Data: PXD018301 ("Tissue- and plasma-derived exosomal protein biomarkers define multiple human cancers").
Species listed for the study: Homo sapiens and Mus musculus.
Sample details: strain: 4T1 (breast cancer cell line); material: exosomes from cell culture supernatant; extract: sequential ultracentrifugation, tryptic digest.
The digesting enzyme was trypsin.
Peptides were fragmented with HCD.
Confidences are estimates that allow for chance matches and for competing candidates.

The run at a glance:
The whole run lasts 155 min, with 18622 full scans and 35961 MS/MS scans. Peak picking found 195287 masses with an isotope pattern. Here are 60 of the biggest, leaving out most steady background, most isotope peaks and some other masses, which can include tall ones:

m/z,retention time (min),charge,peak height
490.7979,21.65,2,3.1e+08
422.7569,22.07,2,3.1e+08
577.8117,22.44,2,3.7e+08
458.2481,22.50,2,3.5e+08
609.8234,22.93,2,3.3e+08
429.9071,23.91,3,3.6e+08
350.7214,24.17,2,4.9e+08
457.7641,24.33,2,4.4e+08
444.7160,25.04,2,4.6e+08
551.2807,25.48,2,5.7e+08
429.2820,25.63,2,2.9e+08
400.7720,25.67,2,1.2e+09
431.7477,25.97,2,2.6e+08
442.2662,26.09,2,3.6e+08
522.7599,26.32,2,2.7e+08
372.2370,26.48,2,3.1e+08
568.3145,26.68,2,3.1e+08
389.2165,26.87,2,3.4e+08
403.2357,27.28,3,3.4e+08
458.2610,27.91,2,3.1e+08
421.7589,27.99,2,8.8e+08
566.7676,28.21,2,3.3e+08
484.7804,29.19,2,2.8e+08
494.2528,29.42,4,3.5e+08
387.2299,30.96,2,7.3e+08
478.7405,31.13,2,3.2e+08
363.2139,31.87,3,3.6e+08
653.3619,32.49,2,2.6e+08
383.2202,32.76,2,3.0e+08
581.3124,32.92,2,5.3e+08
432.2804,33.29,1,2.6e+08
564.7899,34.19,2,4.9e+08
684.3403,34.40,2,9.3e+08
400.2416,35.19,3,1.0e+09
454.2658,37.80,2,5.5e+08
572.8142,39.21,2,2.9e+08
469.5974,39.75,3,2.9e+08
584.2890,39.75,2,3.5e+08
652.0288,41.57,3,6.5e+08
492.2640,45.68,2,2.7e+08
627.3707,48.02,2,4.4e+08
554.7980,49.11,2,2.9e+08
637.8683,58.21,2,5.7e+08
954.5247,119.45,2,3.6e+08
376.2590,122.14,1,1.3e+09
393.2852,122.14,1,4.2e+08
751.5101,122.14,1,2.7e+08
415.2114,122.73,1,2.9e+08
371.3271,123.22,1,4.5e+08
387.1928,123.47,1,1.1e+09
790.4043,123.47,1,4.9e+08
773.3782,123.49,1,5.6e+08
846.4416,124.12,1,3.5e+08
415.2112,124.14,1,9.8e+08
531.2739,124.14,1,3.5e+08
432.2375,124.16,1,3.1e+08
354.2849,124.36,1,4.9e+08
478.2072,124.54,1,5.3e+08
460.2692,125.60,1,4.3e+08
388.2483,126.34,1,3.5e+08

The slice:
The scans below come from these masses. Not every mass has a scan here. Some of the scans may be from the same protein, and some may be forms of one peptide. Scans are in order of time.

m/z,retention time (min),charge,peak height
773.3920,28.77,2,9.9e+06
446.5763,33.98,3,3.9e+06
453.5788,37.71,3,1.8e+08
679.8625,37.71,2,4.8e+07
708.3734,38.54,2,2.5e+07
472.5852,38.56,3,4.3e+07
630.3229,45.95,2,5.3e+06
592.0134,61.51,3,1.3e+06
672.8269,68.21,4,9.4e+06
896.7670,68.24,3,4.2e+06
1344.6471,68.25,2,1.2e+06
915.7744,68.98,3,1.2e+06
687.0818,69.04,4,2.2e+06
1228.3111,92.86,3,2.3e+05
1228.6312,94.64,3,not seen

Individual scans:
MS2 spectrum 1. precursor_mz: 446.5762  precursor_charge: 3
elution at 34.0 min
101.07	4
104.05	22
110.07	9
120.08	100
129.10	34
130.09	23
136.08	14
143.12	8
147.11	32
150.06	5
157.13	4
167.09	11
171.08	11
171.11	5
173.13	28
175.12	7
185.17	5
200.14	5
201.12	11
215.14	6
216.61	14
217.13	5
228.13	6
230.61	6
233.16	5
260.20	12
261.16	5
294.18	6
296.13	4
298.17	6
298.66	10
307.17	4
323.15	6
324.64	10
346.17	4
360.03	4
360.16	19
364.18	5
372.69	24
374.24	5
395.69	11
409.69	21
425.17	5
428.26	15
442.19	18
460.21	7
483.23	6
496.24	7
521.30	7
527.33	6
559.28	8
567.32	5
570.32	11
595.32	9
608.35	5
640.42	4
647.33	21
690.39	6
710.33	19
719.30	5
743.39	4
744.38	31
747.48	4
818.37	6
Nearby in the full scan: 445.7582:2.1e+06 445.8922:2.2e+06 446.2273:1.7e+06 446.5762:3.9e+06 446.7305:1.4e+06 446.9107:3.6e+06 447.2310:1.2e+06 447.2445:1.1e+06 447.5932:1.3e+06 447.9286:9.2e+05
Ion assignments: {"F immonium": 120.08, "y1-H2O": 129.10, "y1": 147.11, "y1-NH3": 130.09, "M immonium": 104.05, "b7++": 409.69, "b6++": 360.16, "b3-H2O": 442.19, "y2": 260.20, "a1": 167.09, "b5++": 324.64, "H immonium": 110.07, "internal-AV-CO": 143.12, "b3": 460.21, "b8++": 483.23, "b7": 818.37, "b3++": 230.61, "internal-GAV": 228.13, "b2": 323.15, "internal-FL": 261.16, "internal-AV": 171.11, "internal-FL-CO": 233.16, "b6": 719.30, "y7++": 374.24, "Q immonium": 101.07, "b4++": 296.13, "y7": 747.48}
Interpretation: H(cam)QHMGAVFLLK, tentative, 40%; or (cam)-HQHMGAVFLLK, doubtful, 30%
The peaks do not settle the modification site.
Source protein: Integrin alpha-3 (Itga3, Q62470), if the peptide is right

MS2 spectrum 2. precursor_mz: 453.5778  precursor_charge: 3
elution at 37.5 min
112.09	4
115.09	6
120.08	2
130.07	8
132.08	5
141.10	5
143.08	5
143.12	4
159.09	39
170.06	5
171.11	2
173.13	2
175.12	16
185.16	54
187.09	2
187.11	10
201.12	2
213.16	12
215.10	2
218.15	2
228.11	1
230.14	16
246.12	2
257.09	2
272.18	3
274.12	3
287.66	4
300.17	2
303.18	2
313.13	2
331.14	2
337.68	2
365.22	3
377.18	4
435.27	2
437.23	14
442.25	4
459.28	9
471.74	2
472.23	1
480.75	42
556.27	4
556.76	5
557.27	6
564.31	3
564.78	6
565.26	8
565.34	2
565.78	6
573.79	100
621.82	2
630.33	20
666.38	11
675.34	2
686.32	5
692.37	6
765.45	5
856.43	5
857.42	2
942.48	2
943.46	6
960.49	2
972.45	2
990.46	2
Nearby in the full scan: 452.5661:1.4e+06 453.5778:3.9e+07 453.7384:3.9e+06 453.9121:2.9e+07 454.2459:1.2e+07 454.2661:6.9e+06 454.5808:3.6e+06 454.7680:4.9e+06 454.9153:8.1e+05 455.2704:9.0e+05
Ion assignments: {"y9++": 573.79, "a2": 185.16, "y8++": 480.75, "W immonium": 159.09, "y10++": 630.33, "y1": 175.12, "y3++": 230.14, "y7++": 437.23, "b2": 213.16, "y3": 459.28, "y8-NH3": 943.46, "y9-H2O++": 564.78, "y5-NH3": 686.32, "y7-NH3": 856.43, "R-NH3 immonium": 112.09, "y4++": 287.66, "y3-NH3": 442.25, "internal-GL-CO": 143.12, "internal-LW-CO": 272.18, "internal-WS": 274.12, "internal-WSG-H2O": 313.13, "y8-H2O++": 471.74, "internal-LW": 300.17, "internal-GL": 171.11, "y8-H2O": 942.48, "internal-WS-CO": 246.12, "y8": 960.49, "internal-WSG": 331.14, "y10-NH3++": 621.82, "y8-NH3++": 472.23}
Interpretation: VLWSGLEDQRR, confident, 99%
Source protein: Integrin alpha-3 (Itga3, Q62470)

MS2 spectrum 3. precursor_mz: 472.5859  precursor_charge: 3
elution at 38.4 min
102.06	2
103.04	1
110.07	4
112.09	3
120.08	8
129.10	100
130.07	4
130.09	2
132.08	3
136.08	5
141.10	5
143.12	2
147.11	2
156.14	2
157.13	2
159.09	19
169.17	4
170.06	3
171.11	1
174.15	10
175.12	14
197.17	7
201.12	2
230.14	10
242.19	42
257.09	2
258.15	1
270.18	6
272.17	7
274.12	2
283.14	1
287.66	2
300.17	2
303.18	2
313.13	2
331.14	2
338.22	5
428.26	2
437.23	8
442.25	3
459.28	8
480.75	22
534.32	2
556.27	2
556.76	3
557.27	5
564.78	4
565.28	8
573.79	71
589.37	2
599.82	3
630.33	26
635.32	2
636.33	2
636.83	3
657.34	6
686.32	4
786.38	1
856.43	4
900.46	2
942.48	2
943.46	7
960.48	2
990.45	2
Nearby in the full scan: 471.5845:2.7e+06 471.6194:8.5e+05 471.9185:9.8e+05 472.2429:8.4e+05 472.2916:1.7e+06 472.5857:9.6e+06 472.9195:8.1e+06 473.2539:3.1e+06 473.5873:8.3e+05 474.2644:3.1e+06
Compared with scan 2, the neutral mass is about 57.02 Da heavier. Shared peaks include scan 2's y3, y3++, y4++, y7++, y8, y8++, y9++ and y10++. Moved by the same mass: that scan's b2 to 270.18.
Ion assignments: {"a1": 129.10, "y9++": 573.79, "a2": 242.19, "y10++": 630.33, "y8++": 480.75, "W immonium": 159.09, "y1": 175.12, "y3++": 230.14, "y9-NH3++": 565.28, "y3": 459.28, "y7++": 437.23, "y8-NH3": 943.46, "b2": 270.18, "y7-NH3": 856.43, "y9-H2O++": 564.78, "y5-NH3": 686.32, "R-NH3 immonium": 112.09, "y3-NH3": 442.25, "internal-GL-CO": 143.12, "y4++": 287.66, "internal-LW": 300.17, "internal-WSG-H2O": 313.13, "y8-H2O": 942.48, "E immonium": 102.06, "internal-WSG": 331.14, "internal-WS": 274.12, "y8": 960.48, "internal-GL": 171.11, "internal-SGL": 258.15}
Interpretation: (cam)-VLWSGLEDQRR, fairly confident, 85%
Source protein: Integrin alpha-3 (Itga3, Q62470)

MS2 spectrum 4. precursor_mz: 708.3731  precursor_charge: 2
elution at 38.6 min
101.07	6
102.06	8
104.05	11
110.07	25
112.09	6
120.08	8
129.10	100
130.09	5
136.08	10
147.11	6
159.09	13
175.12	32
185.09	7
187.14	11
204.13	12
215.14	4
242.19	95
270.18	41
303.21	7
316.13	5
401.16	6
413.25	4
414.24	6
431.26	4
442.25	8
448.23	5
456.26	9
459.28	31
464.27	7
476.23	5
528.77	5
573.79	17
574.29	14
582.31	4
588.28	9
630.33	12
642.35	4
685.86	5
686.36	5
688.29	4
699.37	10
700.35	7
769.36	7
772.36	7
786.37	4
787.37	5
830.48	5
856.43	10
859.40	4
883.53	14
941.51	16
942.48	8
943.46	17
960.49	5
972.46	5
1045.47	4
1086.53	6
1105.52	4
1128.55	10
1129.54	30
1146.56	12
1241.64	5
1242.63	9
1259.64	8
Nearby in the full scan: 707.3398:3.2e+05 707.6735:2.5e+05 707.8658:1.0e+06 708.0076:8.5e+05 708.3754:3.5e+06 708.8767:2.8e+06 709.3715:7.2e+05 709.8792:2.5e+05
Same neutral mass as scan 3, at another charge and at about the same time. The peaks in common include that scan's b2, y1, y3, y8, y9++ and y10++.
Ion assignments: {"a1": 129.10, "a2": 242.19, "b2": 270.18, "y1": 175.12, "y3": 459.28, "y9-NH3": 1129.54, "y8-NH3": 943.46, "y9++": 573.79, "W immonium": 159.09, "y10++": 630.33, "y9": 1146.56, "y9-H2O": 1128.55, "precursor-H2O++": 699.37, "y7-NH3": 856.43, "y10-NH3": 1242.63, "b3": 456.26, "y10": 1259.64, "y8-H2O": 942.48, "E immonium": 102.06, "y3-NH3": 442.25, "R-NH3 immonium": 112.09, "Q immonium": 101.07, "y8": 960.49, "b5-H2O": 582.31}
Interpretation: (cam)-VLWSGLEDQRR, fairly confident, 90%
Source protein: Integrin alpha-3 (Itga3, Q62470)

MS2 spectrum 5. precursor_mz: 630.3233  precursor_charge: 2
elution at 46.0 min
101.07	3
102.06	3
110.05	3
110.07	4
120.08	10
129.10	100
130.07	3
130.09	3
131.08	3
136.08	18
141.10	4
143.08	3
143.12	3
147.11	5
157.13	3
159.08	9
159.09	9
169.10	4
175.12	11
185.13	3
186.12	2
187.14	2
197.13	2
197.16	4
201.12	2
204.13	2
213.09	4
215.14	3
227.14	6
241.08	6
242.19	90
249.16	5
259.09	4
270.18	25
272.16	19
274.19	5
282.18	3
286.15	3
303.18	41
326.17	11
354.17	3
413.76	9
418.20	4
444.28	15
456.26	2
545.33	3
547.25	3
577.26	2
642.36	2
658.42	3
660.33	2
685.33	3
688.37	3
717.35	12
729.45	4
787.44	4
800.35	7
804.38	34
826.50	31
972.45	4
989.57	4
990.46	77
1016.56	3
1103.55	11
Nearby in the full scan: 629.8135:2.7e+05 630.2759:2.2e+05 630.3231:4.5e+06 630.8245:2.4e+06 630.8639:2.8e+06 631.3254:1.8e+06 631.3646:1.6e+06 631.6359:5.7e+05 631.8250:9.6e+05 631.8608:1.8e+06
Compared with scan 4, the neutral mass is about 156.10 Da lighter. Recurring here: that scan's b2, b3 and y1. Shifted by that mass: that scan's y3 to 303.18 (y2 here), y8 to 804.38 (y7 here), y9 to 990.46 (y8 here), y10 to 1103.55 (y9 here).
Ion assignments: {"a1": 129.10, "a2": 242.19, "y8": 990.46, "y2": 303.18, "y7": 804.38, "b2": 270.18, "y6": 717.35, "y9": 1103.55, "y1": 175.12, "W immonium": 159.09, "y3": 418.20, "y8-H2O": 972.45, "E immonium": 102.06, "Q immonium": 101.07, "y4": 547.25, "y2-NH3": 286.15, "y5": 660.33, "b3": 456.26}
Interpretation: (cam)-VLWSGLEDQR, fairly confident, 85%
Source protein: Integrin alpha-3 (Itga3, Q62470)

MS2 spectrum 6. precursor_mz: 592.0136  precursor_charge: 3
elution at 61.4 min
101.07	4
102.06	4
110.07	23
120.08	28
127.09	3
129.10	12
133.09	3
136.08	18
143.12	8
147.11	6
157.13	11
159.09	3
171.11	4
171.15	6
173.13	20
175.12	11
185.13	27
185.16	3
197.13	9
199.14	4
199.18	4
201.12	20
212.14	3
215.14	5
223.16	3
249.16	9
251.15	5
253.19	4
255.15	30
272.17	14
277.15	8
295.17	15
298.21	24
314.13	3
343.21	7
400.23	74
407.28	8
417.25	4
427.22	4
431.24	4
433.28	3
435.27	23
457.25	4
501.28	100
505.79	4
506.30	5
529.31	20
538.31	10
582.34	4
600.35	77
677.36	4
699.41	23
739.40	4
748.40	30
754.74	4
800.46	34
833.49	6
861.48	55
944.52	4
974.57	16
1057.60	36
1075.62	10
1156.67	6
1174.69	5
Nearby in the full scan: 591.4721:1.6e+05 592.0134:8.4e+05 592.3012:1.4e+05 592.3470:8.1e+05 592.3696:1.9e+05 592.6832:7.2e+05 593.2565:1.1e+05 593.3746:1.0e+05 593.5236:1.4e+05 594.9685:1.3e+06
Ion assignments: {"y5": 501.28, "y6": 600.35, "y4": 400.23, "b8": 861.48, "b10-H2O": 1057.60, "y8": 800.46, "b7": 748.40, "y2-NH3": 255.15, "b2": 185.13, "b3": 298.21, "b4": 435.27, "H immonium": 110.07, "y7": 699.41, "internal-TV-CO": 173.13, "b10-H2O++": 529.31, "internal-TV": 201.12, "b9": 974.57, "y2": 272.17, "y1": 175.12, "a2": 157.13, "b10": 1075.62, "b10++": 538.31, "internal-IT-H2O": 197.13, "a4": 407.28, "y3": 343.21, "a8": 833.49, "internal-VV-CO": 171.15, "b11-H2O": 1156.67, "internal-LH": 251.15, "internal-IT": 215.14, "b11": 1174.69, "internal-PTDI": 427.22, "b8++": 431.24, "internal-VV": 199.14, "internal-LH-CO": 223.16, "internal-PTD": 314.13}
Interpretation: AILHPTDIITVVTGAPR, confident, 99%
Source protein: Integrin alpha-3 (Itga3, Q62470)

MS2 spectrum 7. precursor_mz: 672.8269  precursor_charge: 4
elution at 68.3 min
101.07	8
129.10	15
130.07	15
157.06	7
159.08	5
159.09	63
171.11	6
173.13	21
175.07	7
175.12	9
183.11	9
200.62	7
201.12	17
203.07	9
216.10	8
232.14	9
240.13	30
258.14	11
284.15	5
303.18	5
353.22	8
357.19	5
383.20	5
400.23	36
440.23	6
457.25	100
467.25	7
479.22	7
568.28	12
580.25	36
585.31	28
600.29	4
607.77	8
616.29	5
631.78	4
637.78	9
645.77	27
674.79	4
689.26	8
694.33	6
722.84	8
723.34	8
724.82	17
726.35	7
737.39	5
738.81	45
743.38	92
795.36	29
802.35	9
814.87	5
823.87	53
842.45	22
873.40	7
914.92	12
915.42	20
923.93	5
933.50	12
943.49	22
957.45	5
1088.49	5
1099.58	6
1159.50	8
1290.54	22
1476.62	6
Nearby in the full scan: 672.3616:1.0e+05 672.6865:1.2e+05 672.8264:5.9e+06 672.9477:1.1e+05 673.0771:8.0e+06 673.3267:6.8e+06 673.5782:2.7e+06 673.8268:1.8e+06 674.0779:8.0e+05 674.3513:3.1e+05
Ion assignments: {"y5": 457.25, "y8": 743.38, "W immonium": 159.09, "b14++": 823.87, "b12++": 738.81, "y4": 400.23, "b10++": 580.25, "internal-GVT-H2O": 240.13, "b13++": 795.36, "y6": 585.31, "b11++": 645.77, "b11": 1290.54, "y9": 842.45, "y10": 943.49, "internal-VT-CO": 173.13, "b8": 915.42, "internal-VT": 201.12, "y6-NH3": 568.28, "b16-H2O++": 914.92, "internal-GVT": 258.14, "b7": 802.35, "y2": 232.14, "b2": 203.07, "y1": 175.12, "internal-VT-H2O": 183.11, "internal-SQ": 216.10, "Q immonium": 101.07, "b6": 689.26, "b10": 1159.50, "y8-NH3": 726.35, "b15++": 873.40, "a2": 175.07, "y4++": 200.62, "y5-NH3": 440.23, "b12": 1476.62, "internal-LG": 171.11, "y12": 1099.58, "y3": 303.18, "b16+++": 616.29, "internal-AS": 159.08, "b16++": 923.93, "internal-WLG": 357.19, "y4-NH3": 383.20, "internal-PDHHI": 600.29}
Interpretation: SDPDHHIIEDMWLGVTVASQGPAGR, confident, 99%
Source protein: Integrin alpha-3 (Itga3, Q62470)

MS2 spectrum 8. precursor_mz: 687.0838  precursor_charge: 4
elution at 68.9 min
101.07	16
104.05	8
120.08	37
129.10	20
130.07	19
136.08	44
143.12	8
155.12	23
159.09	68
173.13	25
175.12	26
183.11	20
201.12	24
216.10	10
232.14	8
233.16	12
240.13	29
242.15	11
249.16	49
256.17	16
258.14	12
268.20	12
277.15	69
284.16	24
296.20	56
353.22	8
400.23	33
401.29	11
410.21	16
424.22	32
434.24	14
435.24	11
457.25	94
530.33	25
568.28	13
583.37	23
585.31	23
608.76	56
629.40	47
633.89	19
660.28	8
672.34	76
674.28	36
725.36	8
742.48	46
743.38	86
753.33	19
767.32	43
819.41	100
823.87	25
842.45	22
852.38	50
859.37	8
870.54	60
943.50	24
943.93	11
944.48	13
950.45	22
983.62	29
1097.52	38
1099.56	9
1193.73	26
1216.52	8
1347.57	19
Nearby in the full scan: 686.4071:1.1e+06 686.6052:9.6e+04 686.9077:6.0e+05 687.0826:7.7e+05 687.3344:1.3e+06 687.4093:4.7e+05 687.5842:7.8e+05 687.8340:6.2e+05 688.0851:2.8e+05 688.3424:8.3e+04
Ion assignments: {"y5": 457.25, "y8": 743.38, "y7": 672.34, "W immonium": 159.09, "b10++": 608.76, "b14++": 852.38, "b12++": 767.32, "b11++": 674.28, "y4": 400.23, "internal-GVT-H2O": 240.13, "y1": 175.12, "b13++": 823.87, "y10": 943.50, "y6": 585.31, "y9": 842.45, "b11": 1347.57, "Q immonium": 101.07, "y6-NH3": 568.28, "internal-GVT": 258.14, "y2": 232.14, "y8-H2O": 725.36, "b10": 1216.52, "M immonium": 104.05, "b7": 859.37}
Interpretation: SDPDHH(cam)IIEDMWLGVTVASQGPAGR, doubtful, 20%; or SDPDH(cam)HIIEDMWLGVTVASQGPAGR, doubtful, 20%; or (cam)-SDPDHHIIEDMWLGVTVASQGPAGR, doubtful, 10%; or SD(cam)PDHHIIEDMWLGVTVASQGPAGR, doubtful, 5%
The peaks do not settle the modification site.
Source protein: Integrin alpha-3 (Itga3, Q62470), if the peptide is right

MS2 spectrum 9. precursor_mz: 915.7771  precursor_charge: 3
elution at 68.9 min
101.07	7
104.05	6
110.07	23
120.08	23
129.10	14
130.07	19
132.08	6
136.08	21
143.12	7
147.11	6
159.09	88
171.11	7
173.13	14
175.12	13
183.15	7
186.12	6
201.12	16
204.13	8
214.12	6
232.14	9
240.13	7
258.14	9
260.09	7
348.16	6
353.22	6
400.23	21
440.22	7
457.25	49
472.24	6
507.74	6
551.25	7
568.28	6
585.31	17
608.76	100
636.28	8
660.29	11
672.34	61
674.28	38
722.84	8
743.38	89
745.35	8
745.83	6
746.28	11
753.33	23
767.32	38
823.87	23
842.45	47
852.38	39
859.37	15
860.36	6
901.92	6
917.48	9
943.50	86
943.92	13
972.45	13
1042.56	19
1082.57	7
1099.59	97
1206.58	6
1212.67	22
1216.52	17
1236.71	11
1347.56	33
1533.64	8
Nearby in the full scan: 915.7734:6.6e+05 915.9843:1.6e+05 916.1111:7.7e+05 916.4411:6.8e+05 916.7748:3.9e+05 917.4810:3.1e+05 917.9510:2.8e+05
Ion assignments: {"b10++": 608.76, "y12": 1099.59, "y8": 743.38, "W immonium": 159.09, "y10": 943.50, "y7": 672.34, "y5": 457.25, "y9": 842.45, "b14++": 852.38, "b12++": 767.32, "b11++": 674.28, "b11": 1347.56, "b13++": 823.87, "H immonium": 110.07, "y13": 1212.67, "y4": 400.23, "y11": 1042.56, "y6": 585.31, "b10": 1216.52, "internal-VT": 201.12, "b7": 859.37, "internal-VT-CO": 173.13, "y1": 175.12, "b8": 972.45, "b6": 746.28, "internal-GVT": 258.14, "y2": 232.14, "b12": 1533.64, "internal-LG": 171.11, "Q immonium": 101.07, "b2": 260.09, "internal-GVT-H2O": 240.13, "y5-NH3": 440.22, "y12-NH3": 1082.57, "b9++": 551.25, "internal-LG-CO": 143.12, "M immonium": 104.05, "y6-NH3": 568.28, "b15++": 901.92}
Interpretation: SD(cam)PDHHIIEDMWLGVTVASQGPAGR, doubtful, 30%; or (cam)-SDPDHHIIEDMWLGVTVASQGPAGR, doubtful, 15%; or SDPDHH(cam)IIEDMWLGVTVASQGPAGR, doubtful, 10%; or SDPDH(cam)HIIEDMWLGVTVASQGPAGR, doubtful, 10%
The peaks do not settle the modification site.
Source protein: Integrin alpha-3 (Itga3, Q62470), if the peptide is right

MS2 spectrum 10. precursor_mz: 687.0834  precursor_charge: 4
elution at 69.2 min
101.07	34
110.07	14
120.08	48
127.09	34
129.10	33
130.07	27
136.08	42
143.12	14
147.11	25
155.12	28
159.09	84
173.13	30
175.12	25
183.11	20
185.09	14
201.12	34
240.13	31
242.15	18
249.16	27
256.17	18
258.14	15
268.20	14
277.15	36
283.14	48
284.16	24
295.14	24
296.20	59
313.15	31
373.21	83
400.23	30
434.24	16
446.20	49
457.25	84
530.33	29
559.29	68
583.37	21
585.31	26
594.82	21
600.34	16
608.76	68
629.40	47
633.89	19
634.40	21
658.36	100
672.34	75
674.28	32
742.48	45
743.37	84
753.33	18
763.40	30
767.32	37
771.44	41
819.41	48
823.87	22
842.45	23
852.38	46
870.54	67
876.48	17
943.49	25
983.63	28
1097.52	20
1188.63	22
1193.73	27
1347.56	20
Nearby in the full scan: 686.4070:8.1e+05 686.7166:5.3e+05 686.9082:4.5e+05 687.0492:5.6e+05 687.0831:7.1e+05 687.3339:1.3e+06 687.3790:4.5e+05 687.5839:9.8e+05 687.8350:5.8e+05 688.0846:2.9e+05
Ion assignments: {"W immonium": 159.09, "y5": 457.25, "y8": 743.37, "y7": 672.34, "b10++": 608.76, "internal-QGP": 283.14, "b14++": 852.38, "b12++": 767.32, "Q immonium": 101.07, "b11++": 674.28, "internal-GVT-H2O": 240.13, "y4": 400.23, "y6": 585.31, "y1": 175.12, "y10": 943.49, "y9": 842.45, "b13++": 823.87, "b11": 1347.56, "internal-GVT": 258.14, "H immonium": 110.07}
Interpretation: SDPDHH(cam)IIEDMWLGVTVASQGPAGR, doubtful, 20%; or SDPDH(cam)HIIEDMWLGVTVASQGPAGR, doubtful, 20%; or SDPDHHIIE(cam)DMWLGVTVASQGPAGR, doubtful, 5%; or SDPDHHIIED(cam)MWLGVTVASQGPAGR, doubtful, 5%
The peaks do not settle the modification site.
Source protein: Integrin alpha-3 (Itga3, Q62470), if the peptide is right

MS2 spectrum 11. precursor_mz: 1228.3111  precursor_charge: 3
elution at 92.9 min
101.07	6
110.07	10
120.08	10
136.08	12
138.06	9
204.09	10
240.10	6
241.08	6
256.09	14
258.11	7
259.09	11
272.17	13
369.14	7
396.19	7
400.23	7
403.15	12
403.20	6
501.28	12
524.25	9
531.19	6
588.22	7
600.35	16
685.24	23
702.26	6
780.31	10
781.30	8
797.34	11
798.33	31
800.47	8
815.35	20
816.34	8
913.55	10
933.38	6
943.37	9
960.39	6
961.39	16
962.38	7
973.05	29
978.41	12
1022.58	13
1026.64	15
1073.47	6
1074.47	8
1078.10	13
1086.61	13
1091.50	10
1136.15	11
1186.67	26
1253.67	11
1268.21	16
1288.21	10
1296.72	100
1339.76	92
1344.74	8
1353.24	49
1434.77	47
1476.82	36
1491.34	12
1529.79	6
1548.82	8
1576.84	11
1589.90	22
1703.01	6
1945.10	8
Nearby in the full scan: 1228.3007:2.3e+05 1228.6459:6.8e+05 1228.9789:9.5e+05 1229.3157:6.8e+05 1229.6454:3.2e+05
Relative to scan 6, this peptide measures about 1908.89 Da heavier. The peaks in common include scan 6's y2, y4, y5, y6 and y8.
Ion assignments: {"y25++": 1296.72, "y13": 1339.76, "y26++": 1353.24, "y27++": 1434.77, "y14": 1476.82, "b8-NH3": 798.33, "y19++": 973.05, "y23++": 1186.67, "b7-NH3": 685.24, "y15": 1589.90, "b8": 815.35, "y24++": 1268.21, "b9-NH3": 961.39, "y6": 600.35, "y10": 1026.64, "b3-H2O": 256.09, "y21-NH3++": 1078.10, "y20++": 1022.58, "y21++": 1086.61, "y2": 272.17, "Y immonium": 136.08, "b4": 403.15, "y28++": 1491.34, "b9": 978.41, "y5": 501.28, "y22++": 1136.15, "internal-EE": 259.09, "y30++": 1576.84, "b8-H2O": 797.34, "y25-NH3++": 1288.21, "b10": 1091.50, "H immonium": 110.07, "y9": 913.55, "y26-NH3++": 1344.74, "y8": 800.47, "b10-NH3": 1074.47, "y19": 1945.10, "internal-EQ": 258.11, "y4": 400.23, "b6": 588.22, "y16": 1703.01, "Q immonium": 101.07, "internal-EQ-H2O": 240.10, "internal-EE-H2O": 241.08, "b9-H2O": 960.39, "b10-H2O": 1073.47, "b7": 702.26}
Interpretation: GSEEQGNLYIGYTVQVGNAILHPTDIITVVTGAPR, confident, 99%
Source protein: Integrin alpha-3 (Itga3, Q62470)

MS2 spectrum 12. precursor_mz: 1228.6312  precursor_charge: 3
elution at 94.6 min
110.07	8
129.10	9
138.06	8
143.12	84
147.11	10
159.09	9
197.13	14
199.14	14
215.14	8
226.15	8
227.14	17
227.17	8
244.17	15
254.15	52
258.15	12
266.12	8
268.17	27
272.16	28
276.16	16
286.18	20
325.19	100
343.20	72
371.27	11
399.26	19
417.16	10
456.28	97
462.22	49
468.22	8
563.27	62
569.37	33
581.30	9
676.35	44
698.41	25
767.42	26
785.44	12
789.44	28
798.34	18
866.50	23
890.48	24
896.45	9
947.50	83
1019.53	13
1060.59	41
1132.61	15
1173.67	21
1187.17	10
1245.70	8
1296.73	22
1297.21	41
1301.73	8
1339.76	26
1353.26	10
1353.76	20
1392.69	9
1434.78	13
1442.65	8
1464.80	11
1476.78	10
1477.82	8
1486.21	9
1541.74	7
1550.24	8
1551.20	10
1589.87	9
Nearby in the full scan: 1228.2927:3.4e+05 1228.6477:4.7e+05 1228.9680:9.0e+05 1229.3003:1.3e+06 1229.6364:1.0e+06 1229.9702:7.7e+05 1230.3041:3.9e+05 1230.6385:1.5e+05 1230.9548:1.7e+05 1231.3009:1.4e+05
Ion assignments: {"y25++": 1297.21, "y26++": 1353.76, "b8-NH3": 798.34, "y23++": 1187.17, "H immonium": 110.07, "y14": 1477.82}
Interpretation: GSEEQGNLYIGYTVQVGNAILHPTDIITVVTGAPR(cit), tentative, 40%; or GSEEQGNLYIGYTVQVGN(deam)AILHPTDIITVVTGAPR, doubtful, 15%
The peaks do not settle the modification site.
Source protein: Integrin alpha-3 (Itga3, Q62470), if the peptide is right

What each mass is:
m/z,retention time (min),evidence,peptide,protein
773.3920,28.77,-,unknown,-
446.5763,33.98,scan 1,H(cam)QHMGAVFLLK (only a guess),"Itga3, if the peptide is right"
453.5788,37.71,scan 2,VLWSGLEDQRR,Itga3
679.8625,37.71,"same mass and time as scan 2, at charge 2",VLWSGLEDQRR,Itga3
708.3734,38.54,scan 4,(cam)-VLWSGLEDQRR,Itga3
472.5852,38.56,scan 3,(cam)-VLWSGLEDQRR,Itga3
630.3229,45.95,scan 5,(cam)-VLWSGLEDQR,Itga3
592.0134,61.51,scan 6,AILHPTDIITVVTGAPR,Itga3
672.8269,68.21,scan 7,SDPDHHIIEDMWLGVTVASQGPAGR,Itga3
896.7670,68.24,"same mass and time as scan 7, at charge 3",SDPDHHIIEDMWLGVTVASQGPAGR,Itga3
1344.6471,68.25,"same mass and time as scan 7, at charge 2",SDPDHHIIEDMWLGVTVASQGPAGR,Itga3
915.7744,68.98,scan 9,SD(cam)PDHHIIEDMWLGVTVASQGPAGR (only a guess),"Itga3, if the peptide is right"
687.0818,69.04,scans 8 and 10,SDPDHH(cam)IIEDMWLGVTVASQGPAGR (only a guess),"Itga3, if the peptide is right"
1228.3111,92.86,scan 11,GSEEQGNLYIGYTVQVGNAILHPTDIITVVTGAPR,Itga3
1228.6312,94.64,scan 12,GSEEQGNLYIGYTVQVGNAILHPTDIITVVTGAPR(cit) (only a guess),"Itga3, if the peptide is right"

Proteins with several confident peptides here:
- Scans 2, 3, 4, 5, 6, 7 and 11: 5 peptides of Integrin alpha-3 (Itga3, Q62470). These scans cover residues 112-136, 147-157 and 241-275 of its 1053 residues. Scans 1, 8, 9, 10 and 12 may belong here too.